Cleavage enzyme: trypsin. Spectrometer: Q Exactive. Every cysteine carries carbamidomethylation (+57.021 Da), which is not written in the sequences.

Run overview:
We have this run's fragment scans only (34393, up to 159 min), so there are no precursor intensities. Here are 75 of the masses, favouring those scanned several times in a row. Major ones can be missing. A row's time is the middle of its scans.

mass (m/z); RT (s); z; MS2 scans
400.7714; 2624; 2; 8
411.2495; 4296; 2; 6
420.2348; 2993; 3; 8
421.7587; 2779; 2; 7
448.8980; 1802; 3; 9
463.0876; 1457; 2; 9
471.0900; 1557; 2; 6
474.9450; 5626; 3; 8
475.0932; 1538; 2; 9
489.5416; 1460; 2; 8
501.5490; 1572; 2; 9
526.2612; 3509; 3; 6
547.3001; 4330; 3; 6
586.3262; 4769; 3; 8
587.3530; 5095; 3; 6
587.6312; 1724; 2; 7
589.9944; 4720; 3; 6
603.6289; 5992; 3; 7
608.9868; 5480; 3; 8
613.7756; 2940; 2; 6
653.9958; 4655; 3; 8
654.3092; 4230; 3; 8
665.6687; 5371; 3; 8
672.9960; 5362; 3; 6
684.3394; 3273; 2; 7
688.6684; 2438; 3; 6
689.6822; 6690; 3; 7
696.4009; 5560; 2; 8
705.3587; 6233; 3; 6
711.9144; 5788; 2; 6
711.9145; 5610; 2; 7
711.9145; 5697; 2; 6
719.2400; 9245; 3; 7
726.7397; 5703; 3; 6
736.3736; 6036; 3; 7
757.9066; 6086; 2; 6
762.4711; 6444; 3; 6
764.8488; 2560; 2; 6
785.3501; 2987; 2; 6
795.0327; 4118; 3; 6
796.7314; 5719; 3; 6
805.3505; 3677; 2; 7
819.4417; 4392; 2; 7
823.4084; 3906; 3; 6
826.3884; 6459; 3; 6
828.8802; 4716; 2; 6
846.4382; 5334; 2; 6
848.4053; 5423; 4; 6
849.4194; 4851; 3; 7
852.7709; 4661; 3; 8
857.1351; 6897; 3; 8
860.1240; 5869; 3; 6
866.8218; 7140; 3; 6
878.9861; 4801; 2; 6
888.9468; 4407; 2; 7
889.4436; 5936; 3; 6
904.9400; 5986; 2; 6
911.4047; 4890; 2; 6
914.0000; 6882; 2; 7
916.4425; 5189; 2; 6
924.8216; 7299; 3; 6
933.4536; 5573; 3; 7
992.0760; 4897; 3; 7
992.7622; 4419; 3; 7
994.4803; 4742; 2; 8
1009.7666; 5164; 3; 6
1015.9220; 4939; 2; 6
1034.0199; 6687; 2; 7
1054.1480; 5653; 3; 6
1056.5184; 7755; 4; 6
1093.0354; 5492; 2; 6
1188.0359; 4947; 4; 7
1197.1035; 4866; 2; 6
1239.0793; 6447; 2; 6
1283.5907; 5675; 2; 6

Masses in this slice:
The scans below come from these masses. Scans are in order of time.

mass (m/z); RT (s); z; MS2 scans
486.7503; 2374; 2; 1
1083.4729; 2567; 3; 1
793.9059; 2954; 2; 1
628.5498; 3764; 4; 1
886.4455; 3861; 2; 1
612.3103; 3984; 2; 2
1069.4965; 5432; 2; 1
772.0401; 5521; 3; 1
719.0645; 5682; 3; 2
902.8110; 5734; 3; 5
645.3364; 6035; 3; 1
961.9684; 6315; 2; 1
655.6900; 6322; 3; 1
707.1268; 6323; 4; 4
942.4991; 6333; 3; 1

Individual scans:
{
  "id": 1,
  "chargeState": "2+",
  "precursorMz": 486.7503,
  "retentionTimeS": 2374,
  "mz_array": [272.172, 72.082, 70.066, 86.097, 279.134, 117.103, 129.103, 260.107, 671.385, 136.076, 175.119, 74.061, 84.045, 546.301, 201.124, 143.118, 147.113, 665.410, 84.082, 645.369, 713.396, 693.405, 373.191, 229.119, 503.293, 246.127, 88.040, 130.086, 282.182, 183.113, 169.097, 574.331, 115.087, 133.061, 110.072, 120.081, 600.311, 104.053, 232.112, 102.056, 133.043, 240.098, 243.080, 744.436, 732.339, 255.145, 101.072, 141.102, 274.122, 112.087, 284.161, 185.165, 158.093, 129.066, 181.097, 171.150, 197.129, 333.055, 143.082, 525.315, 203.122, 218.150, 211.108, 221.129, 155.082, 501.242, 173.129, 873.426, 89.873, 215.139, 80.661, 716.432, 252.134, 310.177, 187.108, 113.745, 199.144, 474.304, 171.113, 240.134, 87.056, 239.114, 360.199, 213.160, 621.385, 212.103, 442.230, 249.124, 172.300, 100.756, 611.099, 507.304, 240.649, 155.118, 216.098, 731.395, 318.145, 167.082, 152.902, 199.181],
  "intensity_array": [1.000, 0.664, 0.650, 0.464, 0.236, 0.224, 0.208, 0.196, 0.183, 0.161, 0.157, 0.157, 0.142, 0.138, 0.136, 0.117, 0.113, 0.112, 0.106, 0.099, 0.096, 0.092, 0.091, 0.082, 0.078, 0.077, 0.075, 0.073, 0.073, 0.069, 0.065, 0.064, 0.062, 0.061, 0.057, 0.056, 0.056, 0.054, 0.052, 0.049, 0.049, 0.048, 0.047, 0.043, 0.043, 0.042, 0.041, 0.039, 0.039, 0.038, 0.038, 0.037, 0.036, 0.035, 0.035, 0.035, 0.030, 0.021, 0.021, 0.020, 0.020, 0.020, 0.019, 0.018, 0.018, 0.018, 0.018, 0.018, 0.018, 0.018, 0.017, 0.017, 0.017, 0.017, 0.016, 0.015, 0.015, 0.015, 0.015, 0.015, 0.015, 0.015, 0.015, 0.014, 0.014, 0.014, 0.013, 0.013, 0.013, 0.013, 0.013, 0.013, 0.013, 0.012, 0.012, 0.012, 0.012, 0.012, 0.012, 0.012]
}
Candidates: {"VCLVNDPR": 0.99}
Annotation: 175.119 = y1; 272.172 = y2; 501.242 = y4; 600.311 = y5; 713.396 = y6; 873.426 = y7; 260.107 = b2; 373.191 = b3; 158.093 = y1-NH3; 255.145 = y2-NH3; 232.112 = a2; 185.165 = int(LV-CO); 213.160 = int(LV); 246.127 = int(CL-CO); 274.122 = int(CL); 442.230 = int(LVND); 70.066 = imm P; 72.082 = imm V; 86.097 = imm L/I; 87.056 = imm N; 88.040 = imm D; 112.087 = imm R-NH3; 133.043 = imm C(cam)

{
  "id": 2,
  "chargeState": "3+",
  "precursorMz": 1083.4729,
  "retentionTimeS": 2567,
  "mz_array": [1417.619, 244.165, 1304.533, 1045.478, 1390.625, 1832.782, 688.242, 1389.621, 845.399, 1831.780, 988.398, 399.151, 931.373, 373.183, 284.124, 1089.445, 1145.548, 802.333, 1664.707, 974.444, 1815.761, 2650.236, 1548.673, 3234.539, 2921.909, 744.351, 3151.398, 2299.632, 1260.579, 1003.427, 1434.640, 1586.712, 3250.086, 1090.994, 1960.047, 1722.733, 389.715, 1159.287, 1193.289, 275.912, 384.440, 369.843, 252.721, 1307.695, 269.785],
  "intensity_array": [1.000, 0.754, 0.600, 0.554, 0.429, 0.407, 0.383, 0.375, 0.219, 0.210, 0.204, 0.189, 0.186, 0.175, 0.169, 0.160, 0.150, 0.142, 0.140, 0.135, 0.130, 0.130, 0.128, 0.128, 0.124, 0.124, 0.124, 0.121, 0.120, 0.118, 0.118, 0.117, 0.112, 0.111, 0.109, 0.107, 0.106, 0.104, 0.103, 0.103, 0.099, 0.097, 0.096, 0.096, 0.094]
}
Candidates: {"RTDEGNEEGTSQLPADDSSDVAETNEEQPK": 0.90}
Annotation: 244.165 = y2; 744.351 = y6; 845.399 = y7; 974.444 = y8; 1045.478 = y9; 1548.673 = y14; 1831.780 = y17; 373.183 = b3; 802.333 = b7; 931.373 = b8; 988.398 = b9; 1089.445 = b10; 1304.533 = b12; 1417.619 = b13; 1815.761 = b17; 1389.621 = a13; 284.124 = int(PAD); 399.151 = int(PADD); 1390.625 = a13 iso1; 1832.782 = y17 iso1

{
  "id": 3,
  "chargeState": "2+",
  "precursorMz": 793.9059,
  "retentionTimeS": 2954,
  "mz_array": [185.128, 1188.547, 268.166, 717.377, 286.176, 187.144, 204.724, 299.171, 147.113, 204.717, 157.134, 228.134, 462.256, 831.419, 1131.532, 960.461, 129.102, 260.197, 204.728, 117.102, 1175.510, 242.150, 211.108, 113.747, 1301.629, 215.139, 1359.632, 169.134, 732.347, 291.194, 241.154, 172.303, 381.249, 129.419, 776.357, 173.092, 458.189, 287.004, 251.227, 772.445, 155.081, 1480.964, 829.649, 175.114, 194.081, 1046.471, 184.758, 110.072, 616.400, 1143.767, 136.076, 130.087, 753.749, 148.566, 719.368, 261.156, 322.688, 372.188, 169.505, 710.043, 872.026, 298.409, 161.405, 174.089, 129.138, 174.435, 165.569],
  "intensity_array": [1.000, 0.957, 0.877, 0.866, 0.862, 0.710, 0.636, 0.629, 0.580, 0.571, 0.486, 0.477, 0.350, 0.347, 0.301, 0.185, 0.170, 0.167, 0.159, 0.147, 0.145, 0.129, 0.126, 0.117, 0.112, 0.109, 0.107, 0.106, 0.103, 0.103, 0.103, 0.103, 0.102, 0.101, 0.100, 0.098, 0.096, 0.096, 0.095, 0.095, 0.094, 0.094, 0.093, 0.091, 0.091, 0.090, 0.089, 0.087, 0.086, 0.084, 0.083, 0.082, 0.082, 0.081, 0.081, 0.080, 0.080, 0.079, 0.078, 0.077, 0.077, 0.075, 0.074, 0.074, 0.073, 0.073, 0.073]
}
Candidates: {"LATLGGNENPSASDIK": 0.99}
Annotation: 147.113 = y1; 260.197 = y2; 462.256 = y4; 717.377 = y7; 831.419 = y8; 960.461 = y9; 1131.532 = y11; 1188.547 = y12; 1301.629 = y13; 185.128 = b2; 286.176 = b3; 129.102 = y1-H2O; 130.087 = y1-NH3; 268.166 = b3-H2O; 381.249 = b4-H2O; 157.134 = a2; 155.081 = int(AT-H2O); 173.092 = int(AT); 187.144 = int(TL-CO); 215.139 = int(TL); 228.134 = int(LGG); 458.189 = int(PSASD)

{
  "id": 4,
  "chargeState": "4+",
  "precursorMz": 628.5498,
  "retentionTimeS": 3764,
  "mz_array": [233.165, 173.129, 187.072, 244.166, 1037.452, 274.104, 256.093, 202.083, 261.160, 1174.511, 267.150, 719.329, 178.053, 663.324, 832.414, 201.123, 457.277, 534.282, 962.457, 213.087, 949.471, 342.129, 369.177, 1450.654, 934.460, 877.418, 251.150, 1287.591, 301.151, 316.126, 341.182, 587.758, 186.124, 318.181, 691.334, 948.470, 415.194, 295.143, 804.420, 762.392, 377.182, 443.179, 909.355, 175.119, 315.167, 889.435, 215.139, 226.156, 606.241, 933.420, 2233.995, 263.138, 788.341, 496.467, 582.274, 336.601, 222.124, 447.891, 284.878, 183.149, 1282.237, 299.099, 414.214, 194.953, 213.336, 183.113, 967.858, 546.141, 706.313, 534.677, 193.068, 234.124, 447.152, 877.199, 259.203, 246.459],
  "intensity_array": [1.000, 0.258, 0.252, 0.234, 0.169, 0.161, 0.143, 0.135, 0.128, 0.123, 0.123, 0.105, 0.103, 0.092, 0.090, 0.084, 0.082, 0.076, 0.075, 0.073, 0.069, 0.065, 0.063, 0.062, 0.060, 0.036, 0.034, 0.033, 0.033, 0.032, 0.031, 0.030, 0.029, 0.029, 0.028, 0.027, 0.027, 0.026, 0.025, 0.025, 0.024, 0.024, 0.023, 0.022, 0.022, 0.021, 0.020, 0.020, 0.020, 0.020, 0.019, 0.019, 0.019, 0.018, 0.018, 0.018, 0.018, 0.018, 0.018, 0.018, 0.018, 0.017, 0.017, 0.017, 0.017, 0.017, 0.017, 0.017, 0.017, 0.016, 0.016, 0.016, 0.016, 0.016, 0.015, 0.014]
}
Candidates: {"FIGESLNSNVYLHCDVEACRK": 0.99}
Annotation: 534.282 = y4; 663.324 = y5; 762.392 = y6; 877.418 = y7; 1037.452 = y8; 1174.511 = y9; 587.758 = y9^2; 1287.591 = y10; 1450.654 = y11; 261.160 = b2; 318.181 = b3; 962.457 = b9; 2233.995 = y19-NH3; 233.165 = a2; 934.460 = a9; 256.093 = int(GES-H2O); 274.104 = int(GES); 301.151 = int(SNV); 315.167 = int(SLN); 316.126 = int(NSN); 377.182 = int(NVY); 414.214 = int(YLH); 415.194 = int(NSNV)

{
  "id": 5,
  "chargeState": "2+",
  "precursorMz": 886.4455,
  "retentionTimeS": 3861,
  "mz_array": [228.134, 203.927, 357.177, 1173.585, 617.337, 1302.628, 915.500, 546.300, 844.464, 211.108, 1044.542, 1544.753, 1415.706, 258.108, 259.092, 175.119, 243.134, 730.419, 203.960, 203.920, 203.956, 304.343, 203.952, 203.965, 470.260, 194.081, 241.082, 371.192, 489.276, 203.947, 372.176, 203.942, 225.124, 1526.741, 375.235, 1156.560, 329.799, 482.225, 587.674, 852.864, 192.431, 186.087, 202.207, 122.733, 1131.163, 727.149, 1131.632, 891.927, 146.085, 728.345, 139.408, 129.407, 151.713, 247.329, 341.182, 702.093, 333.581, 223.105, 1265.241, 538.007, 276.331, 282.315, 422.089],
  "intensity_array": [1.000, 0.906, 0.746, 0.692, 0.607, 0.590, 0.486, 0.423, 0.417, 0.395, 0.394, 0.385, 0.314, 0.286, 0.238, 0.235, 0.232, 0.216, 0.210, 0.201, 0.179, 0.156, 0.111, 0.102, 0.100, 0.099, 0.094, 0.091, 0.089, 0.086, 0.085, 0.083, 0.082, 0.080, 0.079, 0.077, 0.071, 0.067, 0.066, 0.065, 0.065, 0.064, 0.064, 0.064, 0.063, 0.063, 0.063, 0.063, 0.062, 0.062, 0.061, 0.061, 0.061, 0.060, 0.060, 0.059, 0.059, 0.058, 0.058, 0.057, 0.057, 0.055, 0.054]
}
Candidates: {"VQELEEEANLAGNSLR": 0.99}
Annotation: 175.119 = y1; 375.235 = y3; 489.276 = y4; 546.300 = y5; 617.337 = y6; 730.419 = y7; 844.464 = y8; 915.500 = y9; 1044.542 = y10; 1173.585 = y11; 1302.628 = y12; 1415.706 = y13; 1544.753 = y14; 228.134 = b2; 357.177 = b3; 470.260 = b4; 728.345 = b6; 1156.560 = y11-NH3; 1526.741 = y14-H2O; 211.108 = b2-NH3; 186.087 = int(AN); 225.124 = int(EL-H2O); 241.082 = int(EE-H2O); 243.134 = int(EL); 258.108 = int(QE); 259.092 = int(EE); 371.192 = int(QEL); 372.176 = int(ELE)

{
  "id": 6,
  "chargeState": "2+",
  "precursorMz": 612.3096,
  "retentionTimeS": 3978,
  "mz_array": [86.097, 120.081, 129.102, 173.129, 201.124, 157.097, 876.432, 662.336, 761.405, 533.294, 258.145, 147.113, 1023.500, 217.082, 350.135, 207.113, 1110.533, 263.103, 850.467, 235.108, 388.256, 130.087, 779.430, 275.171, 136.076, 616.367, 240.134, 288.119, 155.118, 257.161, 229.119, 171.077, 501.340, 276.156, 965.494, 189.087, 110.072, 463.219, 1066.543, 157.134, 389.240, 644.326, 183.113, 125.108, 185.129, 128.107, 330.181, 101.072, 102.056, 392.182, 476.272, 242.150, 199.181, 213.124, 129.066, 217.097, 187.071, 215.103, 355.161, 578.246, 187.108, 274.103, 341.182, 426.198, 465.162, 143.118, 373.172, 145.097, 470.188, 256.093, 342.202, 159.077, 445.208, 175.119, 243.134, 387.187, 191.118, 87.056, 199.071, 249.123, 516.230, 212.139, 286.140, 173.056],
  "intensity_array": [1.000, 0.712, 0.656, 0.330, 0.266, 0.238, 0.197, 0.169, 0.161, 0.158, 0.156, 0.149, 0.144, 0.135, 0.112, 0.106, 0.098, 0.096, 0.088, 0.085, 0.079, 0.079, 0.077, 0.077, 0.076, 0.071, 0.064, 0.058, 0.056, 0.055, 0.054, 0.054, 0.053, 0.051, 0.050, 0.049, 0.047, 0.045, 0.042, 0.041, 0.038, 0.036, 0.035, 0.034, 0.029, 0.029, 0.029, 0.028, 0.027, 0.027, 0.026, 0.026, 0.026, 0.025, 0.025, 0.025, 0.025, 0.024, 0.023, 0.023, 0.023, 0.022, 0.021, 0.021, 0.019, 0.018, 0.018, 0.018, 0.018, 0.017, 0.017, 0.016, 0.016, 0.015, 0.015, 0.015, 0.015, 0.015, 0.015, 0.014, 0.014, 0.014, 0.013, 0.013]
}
Candidates: {"LSFDVEGSIEK": 0.99}
Annotation: 147.113 = y1; 276.156 = y2; 389.240 = y3; 476.272 = y4; 533.294 = y5; 662.336 = y6; 761.405 = y7; 876.432 = y8; 1023.500 = y9; 1110.533 = y10; 201.124 = b2; 463.219 = b4; 129.102 = y1-H2O; 130.087 = y1-NH3; 258.145 = y2-H2O; 644.326 = y6-H2O; 183.113 = b2-H2O; 330.181 = b3-H2O; 445.208 = b4-H2O; 173.129 = a2; 159.077 = int(EG-CO); 187.071 = int(EG); 187.108 = int(DV-CO); 207.113 = int(SF-CO); 215.103 = int(DV); 217.097 = int(SF-H2O); 229.119 = int(VE); 235.108 = int(SF); 243.134 = int(IE); 256.093 = int(EGS-H2O); 263.103 = int(FD); 274.103 = int(EGS); 286.140 = int(VEG); 350.135 = int(SFD); 373.172 = int(VEGS); 387.187 = int(EGSI); 86.097 = imm L/I; 102.056 = imm E; 120.081 = imm F

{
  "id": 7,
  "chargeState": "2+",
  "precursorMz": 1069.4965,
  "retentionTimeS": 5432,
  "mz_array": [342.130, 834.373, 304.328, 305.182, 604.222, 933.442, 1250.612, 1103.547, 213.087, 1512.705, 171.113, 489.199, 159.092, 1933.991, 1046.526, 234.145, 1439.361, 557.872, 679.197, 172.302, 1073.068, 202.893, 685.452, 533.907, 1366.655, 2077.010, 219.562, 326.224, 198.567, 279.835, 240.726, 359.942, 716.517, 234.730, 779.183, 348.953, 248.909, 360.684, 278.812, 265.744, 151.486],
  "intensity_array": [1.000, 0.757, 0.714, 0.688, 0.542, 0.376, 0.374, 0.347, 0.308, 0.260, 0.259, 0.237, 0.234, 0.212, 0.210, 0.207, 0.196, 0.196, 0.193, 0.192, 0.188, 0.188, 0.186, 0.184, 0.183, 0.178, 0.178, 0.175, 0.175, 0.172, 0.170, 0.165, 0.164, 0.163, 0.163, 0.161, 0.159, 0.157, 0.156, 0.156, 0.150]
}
Candidates: {"IGNPDEFDFGLVNDNWASK": 0.99}
Annotation: 234.145 = y2; 305.182 = y3; 834.373 = y7; 933.442 = y8; 1046.526 = y9; 1103.547 = y10; 1250.612 = y11; 1512.705 = y13; 171.113 = b2; 342.130 = int(PDE); 489.199 = int(PDEF); 604.222 = int(PDEFD); 159.092 = imm W

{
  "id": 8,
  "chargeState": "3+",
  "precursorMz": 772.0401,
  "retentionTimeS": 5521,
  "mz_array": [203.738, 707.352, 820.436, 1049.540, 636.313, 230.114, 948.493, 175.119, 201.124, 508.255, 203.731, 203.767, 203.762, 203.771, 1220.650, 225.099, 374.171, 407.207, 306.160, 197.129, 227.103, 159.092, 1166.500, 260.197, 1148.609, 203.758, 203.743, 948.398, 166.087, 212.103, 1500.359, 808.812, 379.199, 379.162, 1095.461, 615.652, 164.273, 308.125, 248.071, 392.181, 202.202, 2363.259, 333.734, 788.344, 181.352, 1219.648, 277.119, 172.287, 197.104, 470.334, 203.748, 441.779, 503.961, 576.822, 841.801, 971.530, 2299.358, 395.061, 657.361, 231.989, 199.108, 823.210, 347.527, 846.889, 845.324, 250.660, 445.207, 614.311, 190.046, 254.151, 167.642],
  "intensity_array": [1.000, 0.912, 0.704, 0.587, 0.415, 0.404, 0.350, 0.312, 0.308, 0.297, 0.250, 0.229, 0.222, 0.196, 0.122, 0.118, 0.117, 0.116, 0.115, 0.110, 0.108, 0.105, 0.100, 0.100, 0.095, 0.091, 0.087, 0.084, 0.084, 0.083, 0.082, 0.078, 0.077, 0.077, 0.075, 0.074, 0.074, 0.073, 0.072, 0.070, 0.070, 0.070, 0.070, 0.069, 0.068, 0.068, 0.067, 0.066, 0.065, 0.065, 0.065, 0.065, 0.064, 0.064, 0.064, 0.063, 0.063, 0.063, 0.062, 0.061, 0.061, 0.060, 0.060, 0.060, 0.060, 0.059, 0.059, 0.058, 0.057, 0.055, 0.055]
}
Candidates: {"ASYGVEDPEFAVTQLAQTTMR": 0.99}
Annotation: 175.119 = y1; 306.160 = y2; 407.207 = y3; 508.255 = y4; 636.313 = y5; 707.352 = y6; 820.436 = y7; 948.493 = y8; 1049.540 = y9; 1148.609 = y10; 1219.648 = y11; 379.162 = b4; 948.398 = b9; 1095.461 = b10; 1166.500 = b11; 199.108 = int(PE-CO); 201.124 = int(VT); 212.103 = int(TQ-H2O); 227.103 = int(PE); 230.114 = int(TQ); 277.119 = int(EF); 308.125 = int(SYG); 374.171 = int(PEF); 445.207 = int(PEFA)

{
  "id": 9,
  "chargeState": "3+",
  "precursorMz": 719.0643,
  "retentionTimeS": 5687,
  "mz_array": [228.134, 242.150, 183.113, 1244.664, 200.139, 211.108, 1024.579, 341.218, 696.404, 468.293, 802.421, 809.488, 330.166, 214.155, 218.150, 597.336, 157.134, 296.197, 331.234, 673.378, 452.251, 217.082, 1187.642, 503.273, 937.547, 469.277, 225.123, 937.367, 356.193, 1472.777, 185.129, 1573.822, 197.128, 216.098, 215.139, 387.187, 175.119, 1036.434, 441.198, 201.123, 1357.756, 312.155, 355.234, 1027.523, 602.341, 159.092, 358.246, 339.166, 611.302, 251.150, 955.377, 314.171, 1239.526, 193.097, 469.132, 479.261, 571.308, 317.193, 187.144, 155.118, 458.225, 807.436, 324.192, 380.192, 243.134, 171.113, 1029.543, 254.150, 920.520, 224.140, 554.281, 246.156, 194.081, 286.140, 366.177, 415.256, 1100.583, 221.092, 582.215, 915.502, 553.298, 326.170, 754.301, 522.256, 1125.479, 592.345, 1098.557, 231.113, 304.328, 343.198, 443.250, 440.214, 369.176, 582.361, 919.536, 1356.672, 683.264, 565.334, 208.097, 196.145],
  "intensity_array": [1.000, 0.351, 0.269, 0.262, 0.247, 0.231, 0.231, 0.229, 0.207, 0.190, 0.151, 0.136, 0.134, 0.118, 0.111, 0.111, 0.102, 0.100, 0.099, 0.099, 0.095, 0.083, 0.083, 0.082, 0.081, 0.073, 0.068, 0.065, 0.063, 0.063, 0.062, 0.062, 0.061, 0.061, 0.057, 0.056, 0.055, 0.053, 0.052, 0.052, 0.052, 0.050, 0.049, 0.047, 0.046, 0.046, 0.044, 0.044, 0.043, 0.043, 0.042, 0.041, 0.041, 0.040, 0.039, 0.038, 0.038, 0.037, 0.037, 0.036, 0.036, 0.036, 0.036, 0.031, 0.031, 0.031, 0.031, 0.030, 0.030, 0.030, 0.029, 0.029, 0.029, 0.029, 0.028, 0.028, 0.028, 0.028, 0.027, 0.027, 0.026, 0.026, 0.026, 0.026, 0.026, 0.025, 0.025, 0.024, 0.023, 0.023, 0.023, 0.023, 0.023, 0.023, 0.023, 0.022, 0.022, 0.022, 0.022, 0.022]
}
Candidates: {"LNLQITDLGYSQIVEHLAK": 0.99}
Annotation: 218.150 = y2; 331.234 = y3; 468.293 = y4; 597.336 = y5; 696.404 = y6; 809.488 = y7; 937.547 = y8; 1024.579 = y9; 1187.642 = y10; 1244.664 = y11; 1357.756 = y12; 1472.777 = y13; 1573.822 = y14; 228.134 = b2; 341.218 = b3; 469.277 = b4; 582.361 = b5; 201.123 = y2-NH3; 919.536 = y8-H2O; 920.520 = y8-NH3; 211.108 = b2-NH3; 324.192 = b3-NH3; 452.251 = b4-NH3; 565.334 = b5-NH3; 200.139 = a2; 157.134 = int(LA-CO); 171.113 = int(LG); 185.129 = int(LA); 187.144 = int(IT-CO); 193.097 = int(GY-CO); 197.128 = int(IT-H2O); 214.155 = int(LQ-CO); 215.139 = int(IT); 216.098 = int(SQ); 217.082 = int(TD); 221.092 = int(GY); 242.150 = int(LQ); 251.150 = int(HL); 286.140 = int(DLG); 312.155 = int(ITD-H2O); 330.166 = int(ITD); 343.198 = int(QIT); 355.234 = int(LQI); 356.193 = int(NLQ); 366.177 = int(VEH); 380.192 = int(EHL); 387.187 = int(TDLG); 443.250 = int(ITDL); 458.225 = int(QITD); 479.261 = int(IVEH)

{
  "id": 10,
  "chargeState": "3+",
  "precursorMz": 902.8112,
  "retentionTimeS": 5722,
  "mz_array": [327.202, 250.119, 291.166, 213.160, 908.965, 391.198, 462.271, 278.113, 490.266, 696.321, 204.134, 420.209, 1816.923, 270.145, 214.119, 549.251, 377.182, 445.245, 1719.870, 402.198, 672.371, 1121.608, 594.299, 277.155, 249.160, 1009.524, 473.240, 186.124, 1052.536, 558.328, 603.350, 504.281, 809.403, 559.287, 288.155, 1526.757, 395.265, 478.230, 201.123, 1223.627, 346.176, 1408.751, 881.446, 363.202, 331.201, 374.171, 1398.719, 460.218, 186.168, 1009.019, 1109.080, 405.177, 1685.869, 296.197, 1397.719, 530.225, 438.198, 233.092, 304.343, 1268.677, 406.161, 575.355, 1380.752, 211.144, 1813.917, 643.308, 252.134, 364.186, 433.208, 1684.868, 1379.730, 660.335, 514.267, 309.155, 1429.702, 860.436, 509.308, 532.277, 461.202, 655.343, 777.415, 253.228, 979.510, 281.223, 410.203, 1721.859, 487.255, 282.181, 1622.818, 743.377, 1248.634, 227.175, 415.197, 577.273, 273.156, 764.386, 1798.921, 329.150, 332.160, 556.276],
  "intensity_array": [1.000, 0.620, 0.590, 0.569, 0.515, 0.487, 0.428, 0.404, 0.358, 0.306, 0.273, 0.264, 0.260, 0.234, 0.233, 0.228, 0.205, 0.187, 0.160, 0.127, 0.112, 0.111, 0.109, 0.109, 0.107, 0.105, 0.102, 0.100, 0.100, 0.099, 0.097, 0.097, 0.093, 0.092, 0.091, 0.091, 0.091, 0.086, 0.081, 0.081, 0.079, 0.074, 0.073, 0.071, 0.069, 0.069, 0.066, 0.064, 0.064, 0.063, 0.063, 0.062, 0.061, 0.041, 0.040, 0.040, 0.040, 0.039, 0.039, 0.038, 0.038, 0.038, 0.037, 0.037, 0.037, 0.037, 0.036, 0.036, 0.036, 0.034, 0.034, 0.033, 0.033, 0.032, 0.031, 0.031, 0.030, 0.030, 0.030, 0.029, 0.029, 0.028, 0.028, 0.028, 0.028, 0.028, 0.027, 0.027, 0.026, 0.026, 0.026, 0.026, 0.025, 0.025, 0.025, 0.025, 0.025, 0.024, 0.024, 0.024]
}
Candidates: {"IVNYLSSLPPNERPFGLIFEESGK": 0.99}
Annotation: 204.134 = y2; 291.166 = y3; 420.209 = y4; 549.251 = y5; 696.321 = y6; 809.403 = y7; 979.510 = y9; 1223.627 = y11; 1379.730 = y12; 1622.818 = y14; 1719.870 = y15; 860.436 = y15^2; 1816.923 = y16; 908.965 = y16^2; 1009.019 = y18^2; 1052.536 = y19^2; 1109.080 = y20^2; 213.160 = b2; 327.202 = b3; 490.266 = b4; 603.350 = b5; 777.415 = b7; 186.124 = y2-H2O; 273.156 = y3-H2O; 402.198 = y4-H2O; 1798.921 = y16-H2O; 473.240 = b4-NH3; 672.371 = b6-H2O; 462.271 = a4; 575.355 = a5; 201.123 = int(LS); 211.144 = int(LP); 214.119 = int(VN); 227.175 = int(LI); 249.160 = int(YL-CO); 250.119 = int(NY-CO); 270.145 = int(LSS-H2O); 277.155 = int(YL); 278.113 = int(NY); 288.155 = int(LSS); 309.155 = int(PPN); 346.176 = int(YLS-H2O); 364.186 = int(YLS); 377.182 = int(VNY); 391.198 = int(NYL); 406.161 = int(FEE); 438.198 = int(PPNE); 478.230 = int(NYLS); 594.299 = int(PPNER); 1009.524 = y18^2 iso1

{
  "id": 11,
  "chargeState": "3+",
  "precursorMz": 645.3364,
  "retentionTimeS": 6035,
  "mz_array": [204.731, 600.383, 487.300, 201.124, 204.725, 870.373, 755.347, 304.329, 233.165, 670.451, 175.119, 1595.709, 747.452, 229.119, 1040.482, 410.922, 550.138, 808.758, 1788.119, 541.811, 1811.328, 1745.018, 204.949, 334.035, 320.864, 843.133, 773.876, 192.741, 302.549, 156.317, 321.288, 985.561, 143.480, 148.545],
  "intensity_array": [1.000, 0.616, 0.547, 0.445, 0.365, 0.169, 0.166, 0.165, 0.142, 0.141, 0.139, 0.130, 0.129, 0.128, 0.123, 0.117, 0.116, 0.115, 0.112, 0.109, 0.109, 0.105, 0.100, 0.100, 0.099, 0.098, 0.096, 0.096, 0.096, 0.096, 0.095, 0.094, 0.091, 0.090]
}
Candidates: {"DLFNHQDLGFFINVVR": 0.99}
Annotation: 175.119 = y1; 487.300 = y4; 600.383 = y5; 747.452 = y6; 229.119 = b2; 755.347 = b6; 870.373 = b7; 1040.482 = b9; 201.124 = a2

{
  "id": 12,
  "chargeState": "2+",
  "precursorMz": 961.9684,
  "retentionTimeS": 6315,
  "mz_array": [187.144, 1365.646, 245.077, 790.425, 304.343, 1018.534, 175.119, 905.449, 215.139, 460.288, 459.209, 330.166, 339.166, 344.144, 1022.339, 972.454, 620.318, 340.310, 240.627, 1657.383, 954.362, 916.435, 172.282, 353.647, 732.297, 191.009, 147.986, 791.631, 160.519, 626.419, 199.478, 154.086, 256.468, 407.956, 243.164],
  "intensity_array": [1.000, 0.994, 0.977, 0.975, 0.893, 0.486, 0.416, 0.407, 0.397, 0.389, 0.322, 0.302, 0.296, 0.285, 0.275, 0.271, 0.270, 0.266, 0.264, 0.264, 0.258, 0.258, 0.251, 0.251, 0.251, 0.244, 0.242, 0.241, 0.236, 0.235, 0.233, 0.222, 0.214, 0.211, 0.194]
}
Candidates: {"TLDEVTDMLDGLCSVVR": 0.99}
Annotation: 175.119 = y1; 460.288 = y4; 620.318 = y5; 790.425 = y7; 905.449 = y8; 1018.534 = y9; 1365.646 = y12; 215.139 = b2; 330.166 = b3; 459.209 = b4; 187.144 = a2; 245.077 = int(DE); 344.144 = int(DEV)

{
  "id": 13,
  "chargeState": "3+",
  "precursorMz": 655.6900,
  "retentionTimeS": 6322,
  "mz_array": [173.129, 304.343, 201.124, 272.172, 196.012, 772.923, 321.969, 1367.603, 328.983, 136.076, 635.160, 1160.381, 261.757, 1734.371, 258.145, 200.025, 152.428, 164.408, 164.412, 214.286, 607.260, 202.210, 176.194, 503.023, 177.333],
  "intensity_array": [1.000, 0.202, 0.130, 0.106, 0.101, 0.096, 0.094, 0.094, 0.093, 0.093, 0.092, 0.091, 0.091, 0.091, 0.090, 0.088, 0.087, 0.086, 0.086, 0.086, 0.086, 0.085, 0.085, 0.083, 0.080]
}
Candidates: not identified

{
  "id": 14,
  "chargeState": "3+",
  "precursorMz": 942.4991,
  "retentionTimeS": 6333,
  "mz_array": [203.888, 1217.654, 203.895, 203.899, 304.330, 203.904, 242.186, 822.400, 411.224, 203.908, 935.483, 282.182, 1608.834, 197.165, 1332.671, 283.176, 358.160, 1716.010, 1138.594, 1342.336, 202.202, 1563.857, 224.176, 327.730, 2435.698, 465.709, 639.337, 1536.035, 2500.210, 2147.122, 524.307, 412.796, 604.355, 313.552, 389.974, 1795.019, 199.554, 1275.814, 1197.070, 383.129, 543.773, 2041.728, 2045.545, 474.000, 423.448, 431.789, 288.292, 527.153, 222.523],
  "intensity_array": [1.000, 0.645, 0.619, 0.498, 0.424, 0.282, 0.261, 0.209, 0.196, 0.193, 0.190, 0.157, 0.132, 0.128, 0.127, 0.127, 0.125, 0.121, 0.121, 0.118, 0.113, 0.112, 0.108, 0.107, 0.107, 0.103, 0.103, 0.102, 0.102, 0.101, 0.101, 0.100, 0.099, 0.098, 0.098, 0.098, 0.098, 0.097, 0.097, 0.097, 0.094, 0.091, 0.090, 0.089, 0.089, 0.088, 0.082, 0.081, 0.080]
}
Candidates: {"KLPALELDEELIEDPGKIEEFLER": 0.90}
Annotation: 822.400 = y6; 935.483 = y7; 1217.654 = y10; 1332.671 = y11; 242.186 = b2; 1138.594 = b10; 1608.834 = b14; 224.176 = b2-H2O; 282.182 = int(LPA); 283.176 = int(PGK); 358.160 = int(ELD); 411.224 = int(PALE); 524.307 = int(PALEL); 639.337 = int(PALELD)

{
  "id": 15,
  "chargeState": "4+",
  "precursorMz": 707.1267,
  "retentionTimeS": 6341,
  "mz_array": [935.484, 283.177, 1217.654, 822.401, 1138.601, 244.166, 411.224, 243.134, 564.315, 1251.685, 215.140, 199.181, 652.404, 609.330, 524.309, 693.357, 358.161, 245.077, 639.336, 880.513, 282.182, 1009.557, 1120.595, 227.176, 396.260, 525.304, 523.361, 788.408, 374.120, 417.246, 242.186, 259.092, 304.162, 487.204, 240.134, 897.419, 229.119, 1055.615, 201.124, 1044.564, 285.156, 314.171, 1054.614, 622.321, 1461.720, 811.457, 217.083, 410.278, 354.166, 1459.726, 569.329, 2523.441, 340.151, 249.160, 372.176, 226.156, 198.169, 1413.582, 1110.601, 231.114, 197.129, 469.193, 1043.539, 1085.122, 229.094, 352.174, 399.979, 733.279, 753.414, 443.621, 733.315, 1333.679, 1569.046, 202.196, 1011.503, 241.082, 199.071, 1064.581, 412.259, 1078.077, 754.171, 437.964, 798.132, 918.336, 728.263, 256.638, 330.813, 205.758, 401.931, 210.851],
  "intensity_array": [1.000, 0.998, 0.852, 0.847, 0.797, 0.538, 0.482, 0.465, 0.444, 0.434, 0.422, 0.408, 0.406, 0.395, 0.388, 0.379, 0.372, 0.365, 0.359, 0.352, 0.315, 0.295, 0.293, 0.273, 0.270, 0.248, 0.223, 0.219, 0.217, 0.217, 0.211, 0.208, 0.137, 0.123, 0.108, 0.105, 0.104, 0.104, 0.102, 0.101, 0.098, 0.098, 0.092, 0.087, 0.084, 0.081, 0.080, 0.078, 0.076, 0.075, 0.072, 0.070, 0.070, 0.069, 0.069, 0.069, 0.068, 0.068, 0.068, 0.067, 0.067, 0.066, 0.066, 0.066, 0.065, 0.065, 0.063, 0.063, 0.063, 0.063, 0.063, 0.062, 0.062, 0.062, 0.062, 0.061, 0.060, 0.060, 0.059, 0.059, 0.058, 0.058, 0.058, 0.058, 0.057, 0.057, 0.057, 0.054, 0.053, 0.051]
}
Same neutral mass as scan 14, at another charge and at about the same time. Recurring here: that scan's b2, b10, y6, y7 and y10.
Candidates: {"KLPALELDEELIEDPGKIEEFLER": 0.99}
Annotation: 304.162 = y2; 417.246 = y3; 564.315 = y4; 693.357 = y5; 822.401 = y6; 935.484 = y7; 1120.595 = y9; 1217.654 = y10; 609.330 = y10^2; 1461.720 = y12; 242.186 = b2; 410.278 = b4; 523.361 = b5; 652.404 = b6; 880.513 = b8; 1009.557 = b9; 1138.601 = b10; 1251.685 = b11; 197.129 = b4-NH3^2; 1110.601 = a10; 199.181 = int(LI-CO); 201.124 = int(LD-CO); 215.140 = int(LE-CO); 217.083 = int(DE-CO); 227.176 = int(LI); 229.119 = int(LD); 241.082 = int(EE-H2O); 243.134 = int(LE); 245.077 = int(DE); 259.092 = int(EE); 282.182 = int(LPA); 283.177 = int(PGK); 314.171 = int(ALE); 340.151 = int(ELD-H2O); 354.166 = int(EEL-H2O); 358.161 = int(ELD); 372.176 = int(EEL); 374.120 = int(DEE); 396.260 = int(PGKI); 411.224 = int(PALE); 487.204 = int(ELDE); 524.309 = int(PALEL); 525.304 = int(PGKIE); 639.336 = int(PALELD)

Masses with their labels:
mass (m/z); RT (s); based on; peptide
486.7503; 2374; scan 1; VCLVNDPR
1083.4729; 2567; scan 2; RTDEGNEEGTSQLPADDSSDVAETNEEQPK
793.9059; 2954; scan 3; LATLGGNENPSASDIK
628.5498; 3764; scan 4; FIGESLNSNVYLHCDVEACRK
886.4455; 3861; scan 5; VQELEEEANLAGNSLR
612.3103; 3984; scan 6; LSFDVEGSIEK
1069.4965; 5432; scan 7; IGNPDEFDFGLVNDNWASK
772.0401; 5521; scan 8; ASYGVEDPEFAVTQLAQTTMR
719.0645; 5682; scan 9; LNLQITDLGYSQIVEHLAK
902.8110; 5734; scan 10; IVNYLSSLPPNERPFGLIFEESGK
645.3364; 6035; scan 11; DLFNHQDLGFFINVVR
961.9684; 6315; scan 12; TLDEVTDMLDGLCSVVR
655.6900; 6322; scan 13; not assigned
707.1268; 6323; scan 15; KLPALELDEELIEDPGKIEEFLER
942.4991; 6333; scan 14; KLPALELDEELIEDPGKIEEFLER